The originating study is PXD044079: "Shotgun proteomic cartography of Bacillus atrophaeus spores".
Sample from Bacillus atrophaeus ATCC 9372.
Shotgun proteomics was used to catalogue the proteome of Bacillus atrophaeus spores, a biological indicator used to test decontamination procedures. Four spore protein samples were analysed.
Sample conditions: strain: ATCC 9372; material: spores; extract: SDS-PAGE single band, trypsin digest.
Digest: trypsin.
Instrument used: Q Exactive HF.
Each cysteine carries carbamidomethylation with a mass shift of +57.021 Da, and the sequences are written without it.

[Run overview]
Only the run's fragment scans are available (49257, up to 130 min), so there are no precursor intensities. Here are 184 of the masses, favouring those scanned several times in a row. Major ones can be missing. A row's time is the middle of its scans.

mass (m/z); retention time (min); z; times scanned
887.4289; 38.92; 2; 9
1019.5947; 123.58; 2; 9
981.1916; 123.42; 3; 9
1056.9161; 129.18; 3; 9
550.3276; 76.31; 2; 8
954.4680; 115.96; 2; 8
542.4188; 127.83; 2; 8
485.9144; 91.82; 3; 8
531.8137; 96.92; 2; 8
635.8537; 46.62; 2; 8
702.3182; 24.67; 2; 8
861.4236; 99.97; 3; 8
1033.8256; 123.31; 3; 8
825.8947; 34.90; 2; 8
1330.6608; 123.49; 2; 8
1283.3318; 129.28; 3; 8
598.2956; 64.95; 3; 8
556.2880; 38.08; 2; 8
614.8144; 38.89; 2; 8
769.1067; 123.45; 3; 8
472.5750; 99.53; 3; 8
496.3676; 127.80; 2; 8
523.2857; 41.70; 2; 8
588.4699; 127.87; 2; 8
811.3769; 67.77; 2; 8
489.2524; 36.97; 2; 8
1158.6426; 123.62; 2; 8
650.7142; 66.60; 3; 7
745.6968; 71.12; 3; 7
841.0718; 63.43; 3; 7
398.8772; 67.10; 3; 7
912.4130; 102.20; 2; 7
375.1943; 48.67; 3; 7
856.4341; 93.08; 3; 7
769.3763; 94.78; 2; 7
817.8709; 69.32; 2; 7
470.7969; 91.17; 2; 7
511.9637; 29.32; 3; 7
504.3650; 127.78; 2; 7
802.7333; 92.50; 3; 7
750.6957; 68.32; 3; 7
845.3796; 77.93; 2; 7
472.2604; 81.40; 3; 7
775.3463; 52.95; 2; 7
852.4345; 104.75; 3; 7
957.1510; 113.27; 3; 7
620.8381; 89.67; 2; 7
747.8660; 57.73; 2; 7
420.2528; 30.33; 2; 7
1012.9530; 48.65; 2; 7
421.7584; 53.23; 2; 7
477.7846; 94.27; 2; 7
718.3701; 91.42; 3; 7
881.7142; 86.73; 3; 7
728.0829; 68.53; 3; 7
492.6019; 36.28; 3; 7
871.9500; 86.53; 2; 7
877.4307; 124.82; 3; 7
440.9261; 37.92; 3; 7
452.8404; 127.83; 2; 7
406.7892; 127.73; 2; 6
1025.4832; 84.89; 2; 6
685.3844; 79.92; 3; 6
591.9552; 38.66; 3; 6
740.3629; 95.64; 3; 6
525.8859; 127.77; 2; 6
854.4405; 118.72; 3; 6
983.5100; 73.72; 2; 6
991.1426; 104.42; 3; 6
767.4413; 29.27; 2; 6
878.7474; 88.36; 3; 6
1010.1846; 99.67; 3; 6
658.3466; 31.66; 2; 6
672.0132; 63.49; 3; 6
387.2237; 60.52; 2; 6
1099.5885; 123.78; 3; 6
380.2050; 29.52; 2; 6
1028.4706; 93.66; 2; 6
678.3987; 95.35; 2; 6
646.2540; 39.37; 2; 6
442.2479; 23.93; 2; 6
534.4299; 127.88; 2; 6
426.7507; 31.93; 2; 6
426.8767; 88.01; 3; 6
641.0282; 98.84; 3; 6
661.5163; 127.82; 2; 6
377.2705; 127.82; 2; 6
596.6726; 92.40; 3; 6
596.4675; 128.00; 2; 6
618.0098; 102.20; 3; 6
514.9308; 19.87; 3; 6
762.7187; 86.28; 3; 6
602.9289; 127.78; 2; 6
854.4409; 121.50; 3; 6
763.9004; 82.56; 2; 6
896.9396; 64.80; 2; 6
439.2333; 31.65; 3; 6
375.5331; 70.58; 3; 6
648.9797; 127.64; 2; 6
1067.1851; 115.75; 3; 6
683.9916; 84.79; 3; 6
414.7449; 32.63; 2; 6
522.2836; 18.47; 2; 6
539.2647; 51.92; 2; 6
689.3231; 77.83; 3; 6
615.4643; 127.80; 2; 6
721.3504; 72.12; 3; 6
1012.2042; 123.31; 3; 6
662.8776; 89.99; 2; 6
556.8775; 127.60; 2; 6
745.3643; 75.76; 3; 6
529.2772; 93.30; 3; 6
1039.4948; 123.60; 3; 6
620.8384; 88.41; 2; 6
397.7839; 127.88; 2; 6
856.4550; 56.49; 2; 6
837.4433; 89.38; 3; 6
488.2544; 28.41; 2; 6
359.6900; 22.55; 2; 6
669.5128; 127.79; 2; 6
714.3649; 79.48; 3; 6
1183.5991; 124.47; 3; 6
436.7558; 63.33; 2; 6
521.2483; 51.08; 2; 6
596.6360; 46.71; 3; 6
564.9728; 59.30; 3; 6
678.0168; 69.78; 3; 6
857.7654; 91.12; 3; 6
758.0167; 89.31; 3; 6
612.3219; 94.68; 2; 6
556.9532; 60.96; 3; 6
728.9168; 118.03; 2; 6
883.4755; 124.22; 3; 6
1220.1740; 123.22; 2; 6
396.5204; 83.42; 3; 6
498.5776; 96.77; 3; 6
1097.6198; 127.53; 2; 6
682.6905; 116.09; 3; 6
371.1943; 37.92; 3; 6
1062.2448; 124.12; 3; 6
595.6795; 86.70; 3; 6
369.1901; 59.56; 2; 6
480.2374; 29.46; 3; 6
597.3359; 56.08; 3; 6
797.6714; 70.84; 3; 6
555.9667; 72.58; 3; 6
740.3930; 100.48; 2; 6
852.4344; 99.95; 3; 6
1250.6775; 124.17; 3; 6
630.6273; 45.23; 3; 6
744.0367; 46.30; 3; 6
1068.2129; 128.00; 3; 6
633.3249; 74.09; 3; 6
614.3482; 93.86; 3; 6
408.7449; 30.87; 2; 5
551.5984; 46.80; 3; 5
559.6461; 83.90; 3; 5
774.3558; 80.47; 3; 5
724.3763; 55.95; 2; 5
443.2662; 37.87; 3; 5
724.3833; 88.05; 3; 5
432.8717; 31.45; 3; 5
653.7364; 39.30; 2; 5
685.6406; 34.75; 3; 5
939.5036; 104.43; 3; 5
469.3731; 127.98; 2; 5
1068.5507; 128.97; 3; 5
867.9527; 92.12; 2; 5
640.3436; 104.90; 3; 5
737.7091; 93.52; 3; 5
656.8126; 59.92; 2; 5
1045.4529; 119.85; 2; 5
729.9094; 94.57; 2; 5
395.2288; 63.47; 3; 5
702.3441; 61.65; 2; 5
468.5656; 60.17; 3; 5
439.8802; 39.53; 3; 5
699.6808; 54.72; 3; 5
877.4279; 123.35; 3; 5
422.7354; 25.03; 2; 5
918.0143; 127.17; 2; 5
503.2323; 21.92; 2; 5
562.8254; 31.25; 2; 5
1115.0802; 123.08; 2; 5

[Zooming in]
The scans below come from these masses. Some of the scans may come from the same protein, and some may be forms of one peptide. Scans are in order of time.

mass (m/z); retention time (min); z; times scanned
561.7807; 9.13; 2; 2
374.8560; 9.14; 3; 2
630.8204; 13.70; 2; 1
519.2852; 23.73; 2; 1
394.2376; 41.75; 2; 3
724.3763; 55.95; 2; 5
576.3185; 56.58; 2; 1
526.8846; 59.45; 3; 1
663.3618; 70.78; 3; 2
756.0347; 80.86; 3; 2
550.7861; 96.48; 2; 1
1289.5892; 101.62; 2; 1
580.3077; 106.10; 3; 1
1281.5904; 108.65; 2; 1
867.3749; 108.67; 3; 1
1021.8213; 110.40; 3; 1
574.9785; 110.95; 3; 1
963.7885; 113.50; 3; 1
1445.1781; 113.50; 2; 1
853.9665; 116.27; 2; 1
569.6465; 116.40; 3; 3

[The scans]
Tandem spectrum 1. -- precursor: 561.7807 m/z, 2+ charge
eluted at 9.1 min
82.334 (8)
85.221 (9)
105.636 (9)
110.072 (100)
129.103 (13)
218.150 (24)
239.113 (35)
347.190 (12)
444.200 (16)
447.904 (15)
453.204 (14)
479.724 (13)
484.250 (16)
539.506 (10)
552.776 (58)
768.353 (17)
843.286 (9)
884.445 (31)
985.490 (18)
Assigned peaks:
- y2, 218.150
- y3, 347.190
- y4, 484.250
- y8, 884.445
- y9, 985.490
- b2, 239.113
- b8^2, 453.204
- y1-H2O, 129.103
- b8-H2O^2, 444.200
- b9-H2O^2, 479.724
- p-H2O^2, 552.776
- H immonium, 110.072
Peptide: HTSELAHEAK (0.99)
Protein: serine-type D-Ala-D-Ala carboxypeptidase (BATR1942_10020, A0ABM5LYH5)

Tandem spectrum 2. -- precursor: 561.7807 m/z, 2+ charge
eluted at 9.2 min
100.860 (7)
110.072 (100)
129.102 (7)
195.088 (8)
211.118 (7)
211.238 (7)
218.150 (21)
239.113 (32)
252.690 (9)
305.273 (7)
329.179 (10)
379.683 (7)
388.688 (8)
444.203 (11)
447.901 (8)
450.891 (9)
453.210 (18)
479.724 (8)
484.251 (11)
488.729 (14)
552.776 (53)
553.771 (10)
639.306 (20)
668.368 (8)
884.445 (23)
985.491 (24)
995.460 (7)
The same precursor as scan 1 and at about the same time. Recurring here: scan 1's b2, b8^2, y2, y4, y8 and y9.
Assigned peaks:
- y2, 218.150
- y4, 484.251
- y6, 668.368
- y8, 884.445
- y9, 985.491
- b2, 239.113
- b6, 639.306
- b7^2, 388.688
- b8^2, 453.210
- b9^2, 488.729
- y1-H2O, 129.102
- y3-H2O, 329.179
- b7-H2O^2, 379.683
- b8-H2O^2, 444.203
- b9-H2O^2, 479.724
- a2, 211.118
- p-H2O^2, 552.776
- H immonium, 110.072
Peptide: HTSELAHEAK (0.99)
Protein: serine-type D-Ala-D-Ala carboxypeptidase (BATR1942_10020, A0ABM5LYH5)

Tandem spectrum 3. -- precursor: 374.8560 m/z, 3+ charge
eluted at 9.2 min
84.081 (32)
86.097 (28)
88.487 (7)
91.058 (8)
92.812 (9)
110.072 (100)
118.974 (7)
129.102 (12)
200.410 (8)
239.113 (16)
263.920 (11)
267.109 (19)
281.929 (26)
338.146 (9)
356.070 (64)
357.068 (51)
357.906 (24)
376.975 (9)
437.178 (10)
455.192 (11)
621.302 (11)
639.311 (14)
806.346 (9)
Assigned peaks:
- b2, 239.113
- b4, 455.192
- b6, 639.311
- y1-H2O, 129.102
- b4-H2O, 437.178
- b6-H2O, 621.302
- int AHE, 338.146
- K-NH3 immonium, 84.081
- L/I immonium, 86.097
- H immonium, 110.072
Peptide: HTSELAHEAK (0.90)
Protein: serine-type D-Ala-D-Ala carboxypeptidase (BATR1942_10020, A0ABM5LYH5)

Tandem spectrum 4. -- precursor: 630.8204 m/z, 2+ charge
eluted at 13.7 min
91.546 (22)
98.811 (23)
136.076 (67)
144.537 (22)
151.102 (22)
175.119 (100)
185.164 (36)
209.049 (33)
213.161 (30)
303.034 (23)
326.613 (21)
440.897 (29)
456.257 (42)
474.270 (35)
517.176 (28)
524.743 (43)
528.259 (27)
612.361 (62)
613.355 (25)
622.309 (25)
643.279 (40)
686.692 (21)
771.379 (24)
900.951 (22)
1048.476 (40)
Assigned peaks:
- y1, 175.119
- y4, 528.259
- y5, 643.279
- y6, 771.379
- y8, 1048.476
- y8^2, 524.743
- b2, 213.161
- a2, 185.164
- p-NH3^2, 622.309
- Y immonium, 136.076
Peptide: VLYNKN(deam)SHER (0.98)
Protein: serine-type D-Ala-D-Ala carboxypeptidase (BATR1942_10020, A0ABM5LYH5)

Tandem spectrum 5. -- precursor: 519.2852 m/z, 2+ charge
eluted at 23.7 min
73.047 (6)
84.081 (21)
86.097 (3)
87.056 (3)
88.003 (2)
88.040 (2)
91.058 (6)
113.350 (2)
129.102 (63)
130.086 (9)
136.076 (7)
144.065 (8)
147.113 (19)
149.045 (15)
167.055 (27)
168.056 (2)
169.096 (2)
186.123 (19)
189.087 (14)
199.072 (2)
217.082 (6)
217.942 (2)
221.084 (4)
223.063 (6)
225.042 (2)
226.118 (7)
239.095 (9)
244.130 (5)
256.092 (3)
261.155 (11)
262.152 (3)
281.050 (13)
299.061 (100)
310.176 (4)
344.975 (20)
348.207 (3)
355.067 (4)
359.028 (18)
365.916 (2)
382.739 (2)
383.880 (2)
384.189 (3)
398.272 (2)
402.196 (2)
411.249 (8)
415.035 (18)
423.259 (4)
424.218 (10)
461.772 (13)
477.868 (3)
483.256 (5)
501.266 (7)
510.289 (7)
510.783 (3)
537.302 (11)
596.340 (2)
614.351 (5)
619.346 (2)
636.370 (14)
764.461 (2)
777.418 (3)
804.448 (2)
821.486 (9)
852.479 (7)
Assigned peaks:
- y1, 147.113
- y2, 261.155
- y3, 424.218
- y4, 537.302
- y5, 636.370
- y6, 764.461
- y6^2, 382.739
- y7, 821.486
- y7^2, 411.249
- y8^2, 461.772
- b2, 217.082
- b4, 402.196
- b5, 501.266
- b6, 614.351
- b7, 777.418
- y1-H2O, 129.102
- y1-NH3, 130.086
- y2-NH3, 244.130
- y5-NH3, 619.346
- y5-NH3^2, 310.176
- b2-H2O, 199.072
- b3-H2O, 256.092
- b4-H2O, 384.189
- b5-H2O, 483.256
- b6-H2O, 596.340
- a1, 88.040
- a2, 189.087
- K-NH3 immonium, 84.081
- L/I immonium, 86.097
- N immonium, 87.056
- Y immonium, 136.076
Peptide: DTGKVLYNK (0.99)
Protein: serine-type D-Ala-D-Ala carboxypeptidase (BATR1942_10020, A0ABM5LYH5)

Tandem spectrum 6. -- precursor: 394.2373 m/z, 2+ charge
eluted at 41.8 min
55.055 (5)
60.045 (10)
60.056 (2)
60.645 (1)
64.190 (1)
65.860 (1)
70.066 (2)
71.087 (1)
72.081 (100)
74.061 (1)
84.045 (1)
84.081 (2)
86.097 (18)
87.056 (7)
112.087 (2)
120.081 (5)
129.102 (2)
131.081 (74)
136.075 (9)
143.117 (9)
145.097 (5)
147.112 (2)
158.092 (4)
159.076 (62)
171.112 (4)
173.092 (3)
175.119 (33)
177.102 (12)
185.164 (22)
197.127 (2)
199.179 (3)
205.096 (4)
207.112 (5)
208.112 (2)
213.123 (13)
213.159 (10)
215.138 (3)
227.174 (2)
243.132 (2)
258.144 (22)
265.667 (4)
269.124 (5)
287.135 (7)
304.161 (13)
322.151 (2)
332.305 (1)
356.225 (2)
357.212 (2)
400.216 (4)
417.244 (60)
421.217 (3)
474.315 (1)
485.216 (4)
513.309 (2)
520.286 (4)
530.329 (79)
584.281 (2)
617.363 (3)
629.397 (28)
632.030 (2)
Assigned peaks:
- y1, 175.119
- y2, 304.161
- y3, 417.244
- y4, 530.329
- y4^2, 265.667
- y5, 629.397
- b2, 159.076
- b3, 258.144
- y1-NH3, 158.092
- y2-NH3, 287.135
- y3-NH3, 400.216
- a1, 60.045
- a2, 131.081
- int AV-CO, 143.117
- int AV, 171.112
- int VL-CO, 185.164
- int LI-CO, 199.179
- int VL, 213.159
- int IE-CO, 215.138
- int LI, 227.174
- int IE, 243.132
- V immonium, 72.081
- E-H2O immonium, 84.045
- L/I immonium, 86.097
- R-NH3 immonium, 112.087
Peptide: SAVLIER (0.99)
Protein: serine-type D-Ala-D-Ala carboxypeptidase (BATR1942_10020, A0ABM5LYH5)

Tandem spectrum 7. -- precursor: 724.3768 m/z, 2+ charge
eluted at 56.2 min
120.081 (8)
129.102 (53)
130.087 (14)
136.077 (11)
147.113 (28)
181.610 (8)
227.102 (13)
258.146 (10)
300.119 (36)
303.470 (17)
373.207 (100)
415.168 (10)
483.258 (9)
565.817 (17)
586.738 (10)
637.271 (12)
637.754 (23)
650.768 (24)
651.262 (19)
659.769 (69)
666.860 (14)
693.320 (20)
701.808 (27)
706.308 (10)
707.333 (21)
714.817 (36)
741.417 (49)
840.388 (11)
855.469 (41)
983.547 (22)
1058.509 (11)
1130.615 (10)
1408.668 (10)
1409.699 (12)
Assigned peaks:
- y1, 147.113
- y3, 373.207
- y7, 741.417
- y9, 983.547
- y10, 1130.615
- y10^2, 565.817
- y12^2, 666.860
- b6, 707.333
- y1-H2O, 129.102
- y1-NH3, 130.087
- y2-H2O, 258.146
- b3-H2O, 300.119
- b10-NH3, 1058.509
- int PE, 227.102
- F immonium, 120.081
Peptide: DTTFKNPTGLPEK (0.99)
Protein: serine-type D-Ala-D-Ala carboxypeptidase (BATR1942_10020, A0ABM5LYH5)

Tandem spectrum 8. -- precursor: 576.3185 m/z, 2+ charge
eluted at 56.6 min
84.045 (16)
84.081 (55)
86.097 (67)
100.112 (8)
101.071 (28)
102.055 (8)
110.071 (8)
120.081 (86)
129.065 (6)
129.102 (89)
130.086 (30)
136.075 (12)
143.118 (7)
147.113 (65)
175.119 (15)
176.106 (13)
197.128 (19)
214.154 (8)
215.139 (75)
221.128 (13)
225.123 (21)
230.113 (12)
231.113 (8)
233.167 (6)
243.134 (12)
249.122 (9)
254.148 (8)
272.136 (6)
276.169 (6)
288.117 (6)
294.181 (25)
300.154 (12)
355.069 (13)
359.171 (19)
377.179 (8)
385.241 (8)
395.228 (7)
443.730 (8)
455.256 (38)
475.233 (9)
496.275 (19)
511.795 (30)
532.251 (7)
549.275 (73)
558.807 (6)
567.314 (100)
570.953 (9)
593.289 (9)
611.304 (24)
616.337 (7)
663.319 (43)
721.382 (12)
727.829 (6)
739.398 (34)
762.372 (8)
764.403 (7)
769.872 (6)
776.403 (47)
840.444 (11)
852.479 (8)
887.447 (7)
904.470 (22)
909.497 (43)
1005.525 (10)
Assigned peaks:
- y1, 147.113
- y2, 294.181
- y3, 395.228
- y4, 496.275
- y5, 611.304
- y6, 739.398
- y7, 852.479
- y8, 909.497
- y8^2, 455.256
- y9^2, 511.795
- b2, 243.134
- b3, 300.154
- b9, 1005.525
- y1-H2O, 129.102
- y1-NH3, 130.086
- y2-H2O, 276.169
- y5-H2O, 593.289
- y6-H2O, 721.382
- b2-H2O, 225.123
- b8-H2O, 840.444
- a1, 102.055
- a2, 215.139
- p-H2O^2, 567.314
- int TF-CO, 221.128
- int TF-H2O, 231.113
- int TF, 249.122
- E-H2O immonium, 84.045
- K-NH3 immonium, 84.081
- L/I immonium, 86.097
- F immonium, 120.081
Peptide: ELGLKDTTFK (0.99)
Protein: serine-type D-Ala-D-Ala carboxypeptidase (BATR1942_10020, A0ABM5LYH5)

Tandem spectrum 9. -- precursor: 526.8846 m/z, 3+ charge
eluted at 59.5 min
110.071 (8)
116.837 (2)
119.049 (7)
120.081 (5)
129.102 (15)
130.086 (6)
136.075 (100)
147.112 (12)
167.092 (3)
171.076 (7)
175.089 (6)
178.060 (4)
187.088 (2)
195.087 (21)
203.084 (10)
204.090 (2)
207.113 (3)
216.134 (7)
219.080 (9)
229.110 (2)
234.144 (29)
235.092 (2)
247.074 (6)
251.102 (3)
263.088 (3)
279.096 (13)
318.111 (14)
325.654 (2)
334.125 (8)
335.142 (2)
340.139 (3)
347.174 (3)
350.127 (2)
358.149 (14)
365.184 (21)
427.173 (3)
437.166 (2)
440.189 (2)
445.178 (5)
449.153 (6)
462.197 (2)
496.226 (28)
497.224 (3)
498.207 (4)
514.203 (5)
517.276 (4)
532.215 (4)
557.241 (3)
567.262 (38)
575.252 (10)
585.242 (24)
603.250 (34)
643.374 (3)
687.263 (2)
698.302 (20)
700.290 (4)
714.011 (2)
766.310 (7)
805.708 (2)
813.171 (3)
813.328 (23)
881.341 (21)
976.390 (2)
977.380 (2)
Assigned peaks:
- y1, 147.112
- y2, 234.144
- y3, 365.184
- y4, 496.226
- y5, 567.262
- y6, 698.302
- y7, 813.328
- y8, 976.390
- b2, 195.087
- b3, 358.149
- b4, 445.178
- b5, 532.215
- b6, 603.250
- b7, 766.310
- b8, 881.341
- y1-H2O, 129.102
- y1-NH3, 130.086
- y2-H2O, 216.134
- y3-H2O, 347.174
- b3-H2O, 340.139
- b4-H2O, 427.173
- b5-H2O, 514.203
- b6-H2O, 585.242
- a2, 167.092
- a6, 575.252
- int MA-CO, 175.089
- int MA, 203.084
- int MS, 219.080
- int MM-CO, 235.092
- int DM, 247.074
- int YS, 251.102
- int MM, 263.088
- int YD, 279.096
- int DMA, 318.111
- int MAM, 334.125
- int SAYD, 437.166
- int DMAM, 449.153
- H immonium, 110.071
- Y immonium, 136.075
Peptide: GHYSSAYDMAMMSK (0.99)
Protein: serine-type D-Ala-D-Ala carboxypeptidase (BATR1942_10020, A0ABM5LYH5)

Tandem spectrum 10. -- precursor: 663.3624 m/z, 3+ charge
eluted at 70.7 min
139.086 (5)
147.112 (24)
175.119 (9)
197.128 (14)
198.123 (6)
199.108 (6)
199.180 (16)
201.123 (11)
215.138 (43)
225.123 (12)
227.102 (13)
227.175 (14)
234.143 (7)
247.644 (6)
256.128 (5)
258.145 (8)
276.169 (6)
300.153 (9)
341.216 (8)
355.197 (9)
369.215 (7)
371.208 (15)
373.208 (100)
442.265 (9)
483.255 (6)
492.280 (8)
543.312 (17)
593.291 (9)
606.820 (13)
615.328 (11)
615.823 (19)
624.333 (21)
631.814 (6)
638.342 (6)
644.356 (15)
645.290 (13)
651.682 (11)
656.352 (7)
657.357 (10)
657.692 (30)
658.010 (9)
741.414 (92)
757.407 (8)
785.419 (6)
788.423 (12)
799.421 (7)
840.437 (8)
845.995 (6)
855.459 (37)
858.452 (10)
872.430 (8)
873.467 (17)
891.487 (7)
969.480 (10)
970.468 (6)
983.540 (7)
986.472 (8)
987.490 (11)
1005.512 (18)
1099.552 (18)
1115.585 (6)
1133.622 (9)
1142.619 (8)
Against scan 7, this peptide measures about 540.33 Da heavier. Recurring here: that scan's y1, y3, y7 and y9.
Assigned peaks:
- y1, 147.112
- y3, 373.208
- y5, 543.312
- y6, 644.356
- y7, 741.414
- y7^2, 371.208
- y8, 855.459
- y9, 983.540
- y9^2, 492.280
- y14^2, 788.423
- y16^2, 873.467
- b3, 300.153
- b6, 656.352
- b7, 757.407
- b8, 858.452
- b9, 1005.512
- b10, 1133.622
- b11^2, 624.333
- y2-H2O, 258.145
- y3-H2O, 355.197
- b2-H2O, 225.123
- b6-H2O, 638.342
- b8-H2O, 840.437
- b11-H2O^2, 615.328
- b11-NH3^2, 615.823
- b15-H2O^2, 799.421
- a2, 215.138
- p-H2O^3, 657.357
- p-NH3^3, 657.692
- int PT, 199.108
- int PE, 227.102
- int PTG, 256.128
- int FK, 276.169
- int PTGL, 369.215
Peptide: ELGLKDTTFKNPTGLPEK (0.99)
Protein: serine-type D-Ala-D-Ala carboxypeptidase (BATR1942_10020, A0ABM5LYH5)

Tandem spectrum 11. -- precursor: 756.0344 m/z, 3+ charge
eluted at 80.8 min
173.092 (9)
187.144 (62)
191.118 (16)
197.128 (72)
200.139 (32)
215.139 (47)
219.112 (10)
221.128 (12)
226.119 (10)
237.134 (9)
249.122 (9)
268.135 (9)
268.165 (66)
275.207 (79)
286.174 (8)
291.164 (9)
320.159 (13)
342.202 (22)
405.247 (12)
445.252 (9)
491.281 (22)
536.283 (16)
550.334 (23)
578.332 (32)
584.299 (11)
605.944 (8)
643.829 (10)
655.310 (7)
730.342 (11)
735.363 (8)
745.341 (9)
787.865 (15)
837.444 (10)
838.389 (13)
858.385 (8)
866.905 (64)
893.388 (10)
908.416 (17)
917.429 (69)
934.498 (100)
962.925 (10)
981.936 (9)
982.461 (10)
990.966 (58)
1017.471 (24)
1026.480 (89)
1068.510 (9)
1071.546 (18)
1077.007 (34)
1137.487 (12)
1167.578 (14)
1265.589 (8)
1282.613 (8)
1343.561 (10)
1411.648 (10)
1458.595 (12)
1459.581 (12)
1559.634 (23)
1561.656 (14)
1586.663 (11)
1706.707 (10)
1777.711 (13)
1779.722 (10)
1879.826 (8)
Assigned peaks:
- y2, 275.207
- y4, 491.281
- y6, 735.363
- y9, 1167.578
- y9^2, 584.299
- y10, 1282.613
- y11, 1411.648
- y12^2, 787.865
- y13^2, 838.389
- y14^2, 866.905
- y15^2, 917.429
- y16^2, 990.966
- y17^2, 1026.480
- y18^2, 1077.007
- b2, 215.139
- b3, 286.174
- y10-NH3, 1265.589
- y14-NH3^2, 858.385
- y15-H2O^2, 908.416
- y16-NH3^2, 982.461
- y17-H2O^2, 1017.471
- y18-NH3^2, 1068.510
- b2-H2O, 197.128
- b3-H2O, 268.165
- a2, 187.144
- int TA, 173.092
- int AF-CO, 191.118
- int AF, 219.112
- int FT-CO, 221.128
- int FT, 249.122
- int TAF, 320.159
Peptide: ITAFTGTYEDYLREDTDKK (0.99)
Protein: serine-type D-Ala-D-Ala carboxypeptidase (BATR1942_10020, A0ABM5LYH5)
Likely co-fragmented peptide: LLDVHPAGAISFSGK (2+, m/z 756.42): y3 291.164, b3 342.202, b5 578.332, y9 837.444, y10 934.498

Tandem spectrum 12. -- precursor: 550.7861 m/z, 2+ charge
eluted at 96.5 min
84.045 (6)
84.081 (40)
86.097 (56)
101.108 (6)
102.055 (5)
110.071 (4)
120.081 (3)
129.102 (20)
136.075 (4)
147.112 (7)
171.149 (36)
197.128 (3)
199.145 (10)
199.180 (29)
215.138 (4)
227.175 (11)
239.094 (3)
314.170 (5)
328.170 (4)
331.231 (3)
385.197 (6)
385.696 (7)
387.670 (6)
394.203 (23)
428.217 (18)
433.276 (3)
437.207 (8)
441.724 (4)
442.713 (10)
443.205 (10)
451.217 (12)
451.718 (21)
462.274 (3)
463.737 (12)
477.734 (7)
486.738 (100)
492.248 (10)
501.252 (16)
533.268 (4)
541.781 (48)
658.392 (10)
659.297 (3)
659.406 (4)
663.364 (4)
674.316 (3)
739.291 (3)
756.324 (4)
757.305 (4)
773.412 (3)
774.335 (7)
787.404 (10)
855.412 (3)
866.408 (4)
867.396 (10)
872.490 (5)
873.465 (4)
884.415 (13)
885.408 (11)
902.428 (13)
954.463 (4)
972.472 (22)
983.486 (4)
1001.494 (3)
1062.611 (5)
Assigned peaks: none
Peptide: no confident match

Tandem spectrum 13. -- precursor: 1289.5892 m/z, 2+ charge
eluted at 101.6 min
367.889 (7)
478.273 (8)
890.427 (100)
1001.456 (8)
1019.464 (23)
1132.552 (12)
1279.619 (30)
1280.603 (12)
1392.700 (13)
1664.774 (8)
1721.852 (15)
Assigned peaks:
- y4, 478.273
- y8, 890.427
- y9, 1019.464
- y10, 1132.552
- y11, 1279.619
- y12, 1392.700
- y16, 1721.852
- y9-H2O, 1001.456
Peptide: TSEYAASM(ox)GGSQIFLEPGEEMTVK (0.90)
Protein: serine-type D-Ala-D-Ala carboxypeptidase (BATR1942_10020, A0ABM5LYH5)

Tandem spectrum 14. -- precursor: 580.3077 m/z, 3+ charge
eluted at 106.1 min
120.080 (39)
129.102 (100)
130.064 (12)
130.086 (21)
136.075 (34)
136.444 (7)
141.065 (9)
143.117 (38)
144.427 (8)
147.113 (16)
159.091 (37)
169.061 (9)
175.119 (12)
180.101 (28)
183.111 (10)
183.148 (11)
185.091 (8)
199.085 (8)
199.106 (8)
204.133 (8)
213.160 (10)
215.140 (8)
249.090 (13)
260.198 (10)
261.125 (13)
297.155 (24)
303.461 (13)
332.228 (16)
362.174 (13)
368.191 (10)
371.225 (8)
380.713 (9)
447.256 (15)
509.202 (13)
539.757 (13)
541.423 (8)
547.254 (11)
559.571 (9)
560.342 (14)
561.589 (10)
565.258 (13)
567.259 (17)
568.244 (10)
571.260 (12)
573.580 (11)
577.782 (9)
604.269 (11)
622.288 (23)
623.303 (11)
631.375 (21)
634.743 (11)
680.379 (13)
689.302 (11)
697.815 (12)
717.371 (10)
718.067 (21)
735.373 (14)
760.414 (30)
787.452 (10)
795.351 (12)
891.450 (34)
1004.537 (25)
Assigned peaks:
- y1, 147.113
- y2, 204.133
- y3, 332.228
- y4, 447.256
- y5, 560.342
- y6, 631.375
- y7, 760.414
- y7^2, 380.713
- y8, 891.450
- y9, 1004.537
- b2, 261.125
- b3, 362.174
- b4, 509.202
- b5, 622.288
- b6, 735.373
- y1-H2O, 129.102
- y1-NH3, 130.086
- y12-H2O^2, 680.379
- b5-H2O, 604.269
- b6-H2O, 717.371
Peptide: IM(ox)TM(ox)LLIMEALDKGK (0.99)
Protein: serine-type D-Ala-D-Ala carboxypeptidase (BATR1942_10020, A0ABM5LYH5)

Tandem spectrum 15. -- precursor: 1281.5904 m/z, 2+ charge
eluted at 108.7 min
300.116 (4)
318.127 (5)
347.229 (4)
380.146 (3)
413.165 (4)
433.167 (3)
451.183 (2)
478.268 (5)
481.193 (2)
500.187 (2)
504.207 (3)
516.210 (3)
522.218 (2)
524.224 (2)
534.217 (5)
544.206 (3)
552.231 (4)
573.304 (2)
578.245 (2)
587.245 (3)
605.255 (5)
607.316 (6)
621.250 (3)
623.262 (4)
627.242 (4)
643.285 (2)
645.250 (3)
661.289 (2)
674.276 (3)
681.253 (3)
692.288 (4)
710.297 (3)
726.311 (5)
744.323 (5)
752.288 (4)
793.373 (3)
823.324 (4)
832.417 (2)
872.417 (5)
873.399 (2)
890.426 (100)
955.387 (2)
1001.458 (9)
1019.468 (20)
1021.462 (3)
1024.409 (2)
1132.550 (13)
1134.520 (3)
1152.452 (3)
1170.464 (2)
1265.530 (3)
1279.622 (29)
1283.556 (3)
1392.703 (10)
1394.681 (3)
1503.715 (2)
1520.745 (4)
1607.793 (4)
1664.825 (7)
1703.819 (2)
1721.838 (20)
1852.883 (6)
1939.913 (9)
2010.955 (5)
Against scan 13, the neutral mass is about 16.00 Da lighter. Recurring here: that scan's y4, y8, y9, y10, y11, y12 and y16.
Assigned peaks:
- y3, 347.229
- y4, 478.268
- y5, 607.316
- y7, 793.373
- y8, 890.426
- y9, 1019.468
- y10, 1132.550
- y11, 1279.622
- y12, 1392.703
- y13, 1520.745
- y14, 1607.793
- y15, 1664.825
- y16, 1721.838
- y17, 1852.883
- y18, 1939.913
- y19, 2010.955
- b3, 318.127
- b4, 481.193
- b5, 552.231
- b6, 623.262
- b7, 710.297
- b10, 955.387
- b12, 1170.464
- b13, 1283.556
- y8-H2O, 872.417
- y8-NH3, 873.399
- y9-H2O, 1001.458
- y13-NH3, 1503.715
- y16-H2O, 1703.819
- b3-H2O, 300.116
- b5-H2O, 534.217
- b6-H2O, 605.255
- b7-H2O, 692.288
- b8-H2O, 823.324
- b11-H2O, 1024.409
- b12-H2O, 1152.452
- b13-H2O, 1265.530
- int SEY, 380.146
- int EPGE, 413.165
- int SEYA, 451.183
- int PGEEM, 544.206
- int PGEEMT, 645.250
Peptide: TSEYAASMGGSQIFLEPGEEMTVK (0.99)
Protein: serine-type D-Ala-D-Ala carboxypeptidase (BATR1942_10020, A0ABM5LYH5)

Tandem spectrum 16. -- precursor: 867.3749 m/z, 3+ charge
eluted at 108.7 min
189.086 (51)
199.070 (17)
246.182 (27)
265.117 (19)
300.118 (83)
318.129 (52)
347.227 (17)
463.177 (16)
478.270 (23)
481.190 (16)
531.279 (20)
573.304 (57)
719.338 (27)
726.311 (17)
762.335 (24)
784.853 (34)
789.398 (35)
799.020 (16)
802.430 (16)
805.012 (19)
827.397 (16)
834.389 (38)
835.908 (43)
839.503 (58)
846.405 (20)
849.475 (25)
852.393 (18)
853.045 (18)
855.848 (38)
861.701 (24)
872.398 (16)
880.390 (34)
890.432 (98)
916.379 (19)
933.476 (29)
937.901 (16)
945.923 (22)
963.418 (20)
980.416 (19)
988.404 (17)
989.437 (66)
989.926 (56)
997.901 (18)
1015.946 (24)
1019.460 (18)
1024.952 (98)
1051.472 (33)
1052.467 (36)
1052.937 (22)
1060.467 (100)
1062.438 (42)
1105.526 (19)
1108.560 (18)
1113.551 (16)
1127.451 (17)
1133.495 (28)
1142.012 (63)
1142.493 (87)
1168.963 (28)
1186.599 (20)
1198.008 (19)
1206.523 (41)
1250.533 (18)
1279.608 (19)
Assigned peaks: none
Peptide: unassigned

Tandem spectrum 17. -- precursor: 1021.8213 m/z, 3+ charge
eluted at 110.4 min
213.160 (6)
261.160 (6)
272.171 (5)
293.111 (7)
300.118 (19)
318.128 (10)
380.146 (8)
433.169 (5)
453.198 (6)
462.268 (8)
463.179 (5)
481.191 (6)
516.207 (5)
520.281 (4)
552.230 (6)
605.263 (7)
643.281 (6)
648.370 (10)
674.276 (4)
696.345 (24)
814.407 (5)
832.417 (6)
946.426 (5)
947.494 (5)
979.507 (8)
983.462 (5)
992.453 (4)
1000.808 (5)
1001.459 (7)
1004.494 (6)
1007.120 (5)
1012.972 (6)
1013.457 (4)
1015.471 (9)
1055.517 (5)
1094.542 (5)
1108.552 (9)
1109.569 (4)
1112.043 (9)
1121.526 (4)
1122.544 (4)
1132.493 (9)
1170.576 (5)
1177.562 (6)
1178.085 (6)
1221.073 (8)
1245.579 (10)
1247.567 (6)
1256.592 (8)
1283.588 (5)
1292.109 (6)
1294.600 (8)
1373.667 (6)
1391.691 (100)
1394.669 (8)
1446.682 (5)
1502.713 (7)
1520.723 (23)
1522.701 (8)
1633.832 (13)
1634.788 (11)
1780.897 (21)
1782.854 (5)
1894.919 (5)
Compared with scan 15, this peptide measures about 501.28 Da heavier. The peaks in common include that scan's b3, b4 and b5. Moved by the same mass: that scan's y8 to 1391.691 (y12 here), y9 to 1520.723 (y13 here), y10 to 1633.832 (y14 here), y11 to 1780.897 (y15 here).
Assigned peaks:
- y4, 520.281
- y5, 648.370
- y12, 1391.691
- y12^2, 696.345
- y13, 1520.723
- y14, 1633.832
- y15, 1780.897
- y16^2, 947.494
- y20^2, 1112.043
- y21^2, 1177.562
- y22^2, 1221.073
- y23^2, 1256.592
- y24^2, 1292.109
- y25^2, 1373.667
- b3, 318.128
- b4, 481.191
- b5, 552.230
- y13-H2O, 1502.713
- b3-H2O, 300.118
- b4-H2O, 463.179
- b6-H2O, 605.263
- a4, 453.198
- int IF, 261.160
- int EY, 293.111
- int SEY, 380.146
Peptide: TSEYAASMGGSQIFLEPGEEMTVKEMLK (0.90)
Protein: serine-type D-Ala-D-Ala carboxypeptidase (BATR1942_10020, A0ABM5LYH5)

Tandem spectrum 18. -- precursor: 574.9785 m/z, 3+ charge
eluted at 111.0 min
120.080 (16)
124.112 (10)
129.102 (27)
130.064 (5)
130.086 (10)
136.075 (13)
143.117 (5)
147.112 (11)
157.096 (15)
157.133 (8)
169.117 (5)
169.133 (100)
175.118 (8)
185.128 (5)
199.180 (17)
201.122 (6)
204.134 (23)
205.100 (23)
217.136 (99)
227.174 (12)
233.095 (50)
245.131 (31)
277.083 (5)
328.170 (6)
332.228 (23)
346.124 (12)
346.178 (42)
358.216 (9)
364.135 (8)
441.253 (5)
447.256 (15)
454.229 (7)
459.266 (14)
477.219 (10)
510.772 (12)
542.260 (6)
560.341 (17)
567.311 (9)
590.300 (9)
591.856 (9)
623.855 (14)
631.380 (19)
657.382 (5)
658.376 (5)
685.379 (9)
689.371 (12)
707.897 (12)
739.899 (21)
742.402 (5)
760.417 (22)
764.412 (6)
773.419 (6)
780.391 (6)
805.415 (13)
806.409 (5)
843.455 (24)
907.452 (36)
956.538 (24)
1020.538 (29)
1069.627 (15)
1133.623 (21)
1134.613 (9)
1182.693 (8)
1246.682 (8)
Compared with scan 14, this peptide measures about 15.99 Da lighter. Shared peaks include scan 14's y1, y2, y3, y4, y5, y6 and y7. Shifted by that mass: scan 14's b2 to 245.131, b3 to 346.178.
Assigned peaks:
- y1, 147.112
- y2, 204.134
- y3, 332.228
- y4, 447.256
- y5, 560.341
- y6, 631.380
- y7, 760.417
- y8, 907.452
- y8^2, 454.229
- y9, 1020.538
- y9^2, 510.772
- y10, 1133.623
- y10^2, 567.311
- y11^2, 623.855
- y12^2, 689.371
- y13^2, 739.899
- y14^2, 805.415
- b2, 245.131
- b3, 346.178
- b4, 477.219
- b5, 590.300
- y1-H2O, 129.102
- y1-NH3, 130.086
- y7-H2O, 742.402
- y8-CH4SO, 843.455
- y9-CH4SO, 956.538
- y10-CH4SO, 1069.627
- y11-CH4SO^2, 591.856
- y13-CH4SO^2, 707.897
- y14-CH4SO^2, 773.419
- b3-H2O, 328.170
- b6-H2O, 685.379
- b14-NH3^2, 780.391
- a2, 217.136
- int AL-CO, 157.133
- int AL, 185.128
- int LL-CO, 199.180
- int MT-CO, 205.100
- int LL, 227.174
- int MT, 233.095
- int M(ox)E, 277.083
- int MTM-H2O, 346.124
- int MLL, 358.216
- int MTM, 364.135
Peptide: IMTMLLIM(ox)EALDKGK (0.99)
Protein: serine-type D-Ala-D-Ala carboxypeptidase (BATR1942_10020, A0ABM5LYH5)

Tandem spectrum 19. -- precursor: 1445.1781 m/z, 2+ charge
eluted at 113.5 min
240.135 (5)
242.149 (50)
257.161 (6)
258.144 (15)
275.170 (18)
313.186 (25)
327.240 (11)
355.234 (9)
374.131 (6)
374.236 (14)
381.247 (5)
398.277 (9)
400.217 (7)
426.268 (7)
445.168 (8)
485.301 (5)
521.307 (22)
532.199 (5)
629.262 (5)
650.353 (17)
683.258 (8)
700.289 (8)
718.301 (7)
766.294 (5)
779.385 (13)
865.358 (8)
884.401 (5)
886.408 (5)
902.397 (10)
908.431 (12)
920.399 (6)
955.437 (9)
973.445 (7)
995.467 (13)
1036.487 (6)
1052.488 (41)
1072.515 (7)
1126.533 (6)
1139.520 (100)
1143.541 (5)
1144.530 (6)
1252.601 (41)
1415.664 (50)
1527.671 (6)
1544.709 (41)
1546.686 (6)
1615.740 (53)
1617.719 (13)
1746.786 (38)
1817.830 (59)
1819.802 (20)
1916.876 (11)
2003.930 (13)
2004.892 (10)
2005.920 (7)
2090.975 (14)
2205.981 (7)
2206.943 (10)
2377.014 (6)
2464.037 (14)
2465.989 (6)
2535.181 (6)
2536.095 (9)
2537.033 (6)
Assigned peaks:
- y2, 275.170
- y3, 374.236
- y4, 521.307
- y5, 650.353
- y6, 779.385
- y7, 908.431
- y8, 995.467
- y9, 1052.488
- y10, 1139.520
- y11, 1252.601
- y12, 1415.664
- y13, 1544.709
- y14, 1615.740
- y15, 1746.786
- y16, 1817.830
- y17, 1916.876
- y18, 2003.930
- y19, 2090.975
- y20, 2205.981
- y22, 2377.014
- y23, 2464.037
- b3, 242.149
- b4, 355.234
- b5, 426.268
- b11, 973.445
- b12, 1072.515
- b13, 1143.541
- y2-H2O, 257.161
- y2-NH3, 258.144
- y13-NH3, 1527.671
- b11-H2O, 955.437
- b13-NH3, 1126.533
- a4, 327.240
- a5, 398.277
- int SGND, 374.131
Peptide: GIAIASGNDSSVAMAEYISGSEEEFVQK (0.99)
Protein: serine-type D-Ala-D-Ala carboxypeptidase (BATR1942_10020, A0ABM5LYH5)

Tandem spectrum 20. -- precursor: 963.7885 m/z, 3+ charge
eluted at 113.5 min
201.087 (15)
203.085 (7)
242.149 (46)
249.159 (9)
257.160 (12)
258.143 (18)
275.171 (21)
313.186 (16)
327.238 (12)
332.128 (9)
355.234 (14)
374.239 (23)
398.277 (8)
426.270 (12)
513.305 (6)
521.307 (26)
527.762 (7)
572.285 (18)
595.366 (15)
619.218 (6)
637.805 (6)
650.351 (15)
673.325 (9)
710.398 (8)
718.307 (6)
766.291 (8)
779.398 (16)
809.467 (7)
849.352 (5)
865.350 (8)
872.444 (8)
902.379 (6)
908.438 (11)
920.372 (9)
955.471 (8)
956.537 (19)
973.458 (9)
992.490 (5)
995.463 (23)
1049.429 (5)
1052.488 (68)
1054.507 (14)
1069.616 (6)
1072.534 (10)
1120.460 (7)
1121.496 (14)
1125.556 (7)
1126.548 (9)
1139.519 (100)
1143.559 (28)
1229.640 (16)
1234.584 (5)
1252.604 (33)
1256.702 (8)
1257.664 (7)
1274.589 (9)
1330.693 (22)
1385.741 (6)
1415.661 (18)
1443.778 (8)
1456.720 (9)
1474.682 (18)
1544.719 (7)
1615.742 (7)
Same neutral mass as scan 19, in a different charge state and at about the same time. Shared peaks include that scan's y7, y8, y9, y10, y11, y12, y13 and y14.
Assigned peaks:
- y2, 275.171
- y3, 374.239
- y4, 521.307
- y5, 650.351
- y6, 779.398
- y7, 908.438
- y8, 995.463
- y9, 1052.488
- y10, 1139.519
- y11, 1252.604
- y12, 1415.661
- y13, 1544.719
- y14, 1615.742
- b3, 242.149
- b4, 355.234
- b5, 426.270
- b6, 513.305
- b11, 973.458
- b12, 1072.534
- b13, 1143.559
- b14, 1274.589
- b16, 1474.682
- y2-H2O, 257.160
- y2-NH3, 258.143
- y10-H2O, 1121.496
- y11-H2O, 1234.584
- b12-H2O, 1054.507
- b13-H2O, 1125.556
- b13-NH3, 1126.548
- a4, 327.238
- a5, 398.277
- int AE, 201.087
- int AM, 203.085
- int MAE, 332.128
Peptide: GIAIASGNDSSVAMAEYISGSEEEFVQK (0.99)
Protein: serine-type D-Ala-D-Ala carboxypeptidase (BATR1942_10020, A0ABM5LYH5)
Likely co-fragmented peptide: AIGDQLTCIFVDHGLLR (2+, m/z 964.51): y5 595.366, y6 710.398, y7 809.467, y9 1069.616, y10 1229.640, y11 1330.693, y12 1443.778

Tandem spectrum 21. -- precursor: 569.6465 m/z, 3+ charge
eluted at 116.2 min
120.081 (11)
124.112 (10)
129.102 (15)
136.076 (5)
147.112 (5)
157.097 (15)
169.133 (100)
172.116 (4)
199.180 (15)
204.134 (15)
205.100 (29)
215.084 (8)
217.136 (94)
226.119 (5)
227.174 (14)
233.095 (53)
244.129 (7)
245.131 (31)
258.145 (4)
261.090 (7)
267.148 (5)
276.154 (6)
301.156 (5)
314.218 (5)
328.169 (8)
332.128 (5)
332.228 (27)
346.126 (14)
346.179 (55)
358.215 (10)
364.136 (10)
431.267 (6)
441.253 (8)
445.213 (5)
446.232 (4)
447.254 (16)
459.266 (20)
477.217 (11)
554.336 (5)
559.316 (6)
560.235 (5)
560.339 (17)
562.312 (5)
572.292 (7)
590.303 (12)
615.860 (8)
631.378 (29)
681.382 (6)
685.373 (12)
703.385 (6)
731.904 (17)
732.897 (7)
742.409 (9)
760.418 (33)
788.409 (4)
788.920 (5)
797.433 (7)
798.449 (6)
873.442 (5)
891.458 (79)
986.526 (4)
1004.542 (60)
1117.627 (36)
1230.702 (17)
Compared with scan 18, the neutral mass is about 16.00 Da lighter. The peaks in common include that scan's b5, y1, y2, y3, y4, y5, y6 and y7. Moved by the same mass, divided by the ion's charge: that scan's y8 to 891.458, y8^2 to 446.232, y9 to 1004.542, y10 to 1117.627, y10^2 to 559.316.
Assigned peaks:
- y1, 147.112
- y2, 204.134
- y3, 332.228
- y4, 447.254
- y5, 560.339
- y6, 631.378
- y7, 760.418
- y8, 891.458
- y8^2, 446.232
- y9, 1004.542
- y10, 1117.627
- y10^2, 559.316
- y11, 1230.702
- y11^2, 615.860
- y12^2, 681.382
- y13^2, 731.904
- b2, 245.131
- b3, 346.179
- b4, 477.217
- b5, 590.303
- b6, 703.385
- y1-H2O, 129.102
- y3-H2O, 314.218
- y7-H2O, 742.409
- y8-H2O, 873.442
- y9-H2O, 986.526
- y14-H2O^2, 788.409
- b3-H2O, 328.169
- b5-H2O, 572.292
- b6-H2O, 685.373
- a2, 217.136
- int LL-CO, 199.180
- int MT-CO, 205.100
- int MT-H2O, 215.084
- int LL, 227.174
- int MT, 233.095
- int DK, 244.129
- int ME, 261.090
- int MEA, 332.128
- int MTM-H2O, 346.126
- int MLL, 358.215
- int MTM, 364.136
- int IMEA, 445.213
- int TMLL, 459.266
Peptide: IMTMLLIMEALDKGK (0.99)
Protein: serine-type D-Ala-D-Ala carboxypeptidase (BATR1942_10020, A0ABM5LYH5)

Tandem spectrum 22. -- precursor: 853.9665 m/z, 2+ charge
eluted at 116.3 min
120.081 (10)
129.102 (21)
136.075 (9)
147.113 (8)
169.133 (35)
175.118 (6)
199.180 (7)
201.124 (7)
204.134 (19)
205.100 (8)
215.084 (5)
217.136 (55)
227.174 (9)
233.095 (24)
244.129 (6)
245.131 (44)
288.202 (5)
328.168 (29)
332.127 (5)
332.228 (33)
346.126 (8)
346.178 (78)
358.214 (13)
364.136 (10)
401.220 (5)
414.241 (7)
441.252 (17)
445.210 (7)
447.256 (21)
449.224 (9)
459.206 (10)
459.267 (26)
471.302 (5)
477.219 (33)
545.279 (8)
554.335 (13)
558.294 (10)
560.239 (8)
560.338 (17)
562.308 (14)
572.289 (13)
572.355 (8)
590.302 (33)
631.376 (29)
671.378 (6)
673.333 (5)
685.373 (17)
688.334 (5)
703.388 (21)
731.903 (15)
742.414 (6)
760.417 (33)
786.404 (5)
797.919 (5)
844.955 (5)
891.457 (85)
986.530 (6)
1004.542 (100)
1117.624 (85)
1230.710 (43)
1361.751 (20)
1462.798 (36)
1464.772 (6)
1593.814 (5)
The same neutral mass as scan 21, in a different charge state and at about the same time. Shared peaks include that scan's y5, y6, y7, y8, y9, y10, y11 and y13^2.
Assigned peaks:
- y1, 147.113
- y2, 204.134
- y3, 332.228
- y4, 447.256
- y5, 560.338
- y6, 631.376
- y7, 760.417
- y8, 891.457
- y9, 1004.542
- y10, 1117.624
- y11, 1230.710
- y12, 1361.751
- y13, 1462.798
- y13^2, 731.903
- b2, 245.131
- b3, 346.178
- b4, 477.219
- b5, 590.302
- b6, 703.388
- y1-H2O, 129.102
- y7-H2O, 742.414
- y9-H2O, 986.530
- b3-H2O, 328.168
- b4-H2O, 459.206
- b5-H2O, 572.289
- b6-H2O, 685.373
- a2, 217.136
- a4, 449.224
- a5, 562.308
- p-H2O^2, 844.955
- int LL-CO, 199.180
- int MT-CO, 205.100
- int MT-H2O, 215.084
- int LL, 227.174
- int MT, 233.095
- int DK, 244.129
- int MEA, 332.127
- int MTM-H2O, 346.126
- int MLL, 358.214
- int MTM, 364.136
- int IMEA, 445.210
- int MLLI, 471.302
Peptide: IMTMLLIMEALDKGK (0.99)
Protein: serine-type D-Ala-D-Ala carboxypeptidase (BATR1942_10020, A0ABM5LYH5)

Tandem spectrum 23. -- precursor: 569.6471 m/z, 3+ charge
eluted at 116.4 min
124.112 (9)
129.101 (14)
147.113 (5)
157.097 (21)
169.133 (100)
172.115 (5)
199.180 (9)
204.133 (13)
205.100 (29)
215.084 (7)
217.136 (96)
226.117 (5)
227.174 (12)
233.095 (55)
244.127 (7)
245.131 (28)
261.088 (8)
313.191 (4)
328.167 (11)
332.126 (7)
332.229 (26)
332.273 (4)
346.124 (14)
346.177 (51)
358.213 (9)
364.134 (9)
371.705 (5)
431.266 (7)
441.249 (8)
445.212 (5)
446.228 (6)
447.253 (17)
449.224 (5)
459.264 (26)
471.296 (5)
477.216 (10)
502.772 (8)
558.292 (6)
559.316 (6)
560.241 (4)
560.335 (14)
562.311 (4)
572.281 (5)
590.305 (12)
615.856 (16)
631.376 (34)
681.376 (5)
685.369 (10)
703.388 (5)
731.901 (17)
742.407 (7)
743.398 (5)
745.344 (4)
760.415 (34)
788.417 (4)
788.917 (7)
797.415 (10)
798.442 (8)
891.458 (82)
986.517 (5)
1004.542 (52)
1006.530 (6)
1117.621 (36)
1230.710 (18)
Same neutral mass as scan 22, at another charge and at about the same time. Shared peaks include scan 22's y5, y6, y7, y8, y9, y10, y11 and y13^2.
Assigned peaks:
- y1, 147.113
- y2, 204.133
- y3, 332.229
- y4, 447.253
- y5, 560.335
- y6, 631.376
- y7, 760.415
- y8, 891.458
- y8^2, 446.228
- y9, 1004.542
- y9^2, 502.772
- y10, 1117.621
- y10^2, 559.316
- y11, 1230.710
- y11^2, 615.856
- y12^2, 681.376
- y13^2, 731.901
- y14^2, 797.415
- b2, 245.131
- b3, 346.177
- b4, 477.216
- b5, 590.305
- b6, 703.388
- y1-H2O, 129.101
- y7-H2O, 742.407
- y7-NH3, 743.398
- y7-H2O^2, 371.705
- y9-H2O, 986.517
- y14-H2O^2, 788.417
- y14-NH3^2, 788.917
- b3-H2O, 328.167
- b5-H2O, 572.281
- b6-H2O, 685.369
- a2, 217.136
- a4, 449.224
- int LL-CO, 199.180
- int MT-CO, 205.100
- int MT-H2O, 215.084
- int LL, 227.174
- int MT, 233.095
- int DK, 244.127
- int ME, 261.088
- int MEA, 332.126
- int MTM-H2O, 346.124
- int MLL, 358.213
- int MTM, 364.134
- int IMEA, 445.212
- int TMLL, 459.264
- int MLLI, 471.296
Peptide: IMTMLLIMEALDKGK (0.99)
Protein: serine-type D-Ala-D-Ala carboxypeptidase (BATR1942_10020, A0ABM5LYH5)

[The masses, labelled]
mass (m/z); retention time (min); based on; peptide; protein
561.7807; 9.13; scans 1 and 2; HTSELAHEAK; serine-type D-Ala-D-Ala carboxypeptidase (A0ABM5LYH5)
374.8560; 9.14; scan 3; HTSELAHEAK; serine-type D-Ala-D-Ala carboxypeptidase (A0ABM5LYH5)
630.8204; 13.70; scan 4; VLYNKN(deam)SHER; serine-type D-Ala-D-Ala carboxypeptidase (A0ABM5LYH5)
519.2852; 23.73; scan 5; DTGKVLYNK; serine-type D-Ala-D-Ala carboxypeptidase (A0ABM5LYH5)
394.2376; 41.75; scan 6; SAVLIER; serine-type D-Ala-D-Ala carboxypeptidase (A0ABM5LYH5)
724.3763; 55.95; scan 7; DTTFKNPTGLPEK; serine-type D-Ala-D-Ala carboxypeptidase (A0ABM5LYH5)
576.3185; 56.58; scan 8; ELGLKDTTFK; serine-type D-Ala-D-Ala carboxypeptidase (A0ABM5LYH5)
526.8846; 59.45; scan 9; GHYSSAYDMAMMSK; serine-type D-Ala-D-Ala carboxypeptidase (A0ABM5LYH5)
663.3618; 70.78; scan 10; ELGLKDTTFKNPTGLPEK; serine-type D-Ala-D-Ala carboxypeptidase (A0ABM5LYH5)
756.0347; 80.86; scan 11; ITAFTGTYEDYLREDTDKK; serine-type D-Ala-D-Ala carboxypeptidase (A0ABM5LYH5)
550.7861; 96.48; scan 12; no label; -
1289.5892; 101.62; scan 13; TSEYAASM(ox)GGSQIFLEPGEEMTVK; serine-type D-Ala-D-Ala carboxypeptidase (A0ABM5LYH5)
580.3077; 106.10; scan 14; IM(ox)TM(ox)LLIMEALDKGK; serine-type D-Ala-D-Ala carboxypeptidase (A0ABM5LYH5)
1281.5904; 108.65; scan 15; TSEYAASMGGSQIFLEPGEEMTVK; serine-type D-Ala-D-Ala carboxypeptidase (A0ABM5LYH5)
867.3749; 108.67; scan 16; no label; -
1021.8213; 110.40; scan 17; TSEYAASMGGSQIFLEPGEEMTVKEMLK; serine-type D-Ala-D-Ala carboxypeptidase (A0ABM5LYH5)
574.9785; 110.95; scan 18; IMTMLLIM(ox)EALDKGK; serine-type D-Ala-D-Ala carboxypeptidase (A0ABM5LYH5)
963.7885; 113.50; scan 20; GIAIASGNDSSVAMAEYISGSEEEFVQK; serine-type D-Ala-D-Ala carboxypeptidase (A0ABM5LYH5)
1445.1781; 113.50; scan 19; GIAIASGNDSSVAMAEYISGSEEEFVQK; serine-type D-Ala-D-Ala carboxypeptidase (A0ABM5LYH5)
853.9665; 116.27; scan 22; IMTMLLIMEALDKGK; serine-type D-Ala-D-Ala carboxypeptidase (A0ABM5LYH5)
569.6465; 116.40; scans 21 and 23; IMTMLLIMEALDKGK; serine-type D-Ala-D-Ala carboxypeptidase (A0ABM5LYH5)

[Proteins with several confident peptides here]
- Scans 1, 2, 3, 4, 5, 6, 7, 8, 9, 10, 11, 13, 14, 15, 17, 18, 19, 20, 21, 22 and 23: 13 peptides of serine-type D-Ala-D-Ala carboxypeptidase (BATR1942_10020, A0ABM5LYH5). These scans cover residues 29-59, 68-82, 91-146, 153-184 and 192-210 of its 389 residues.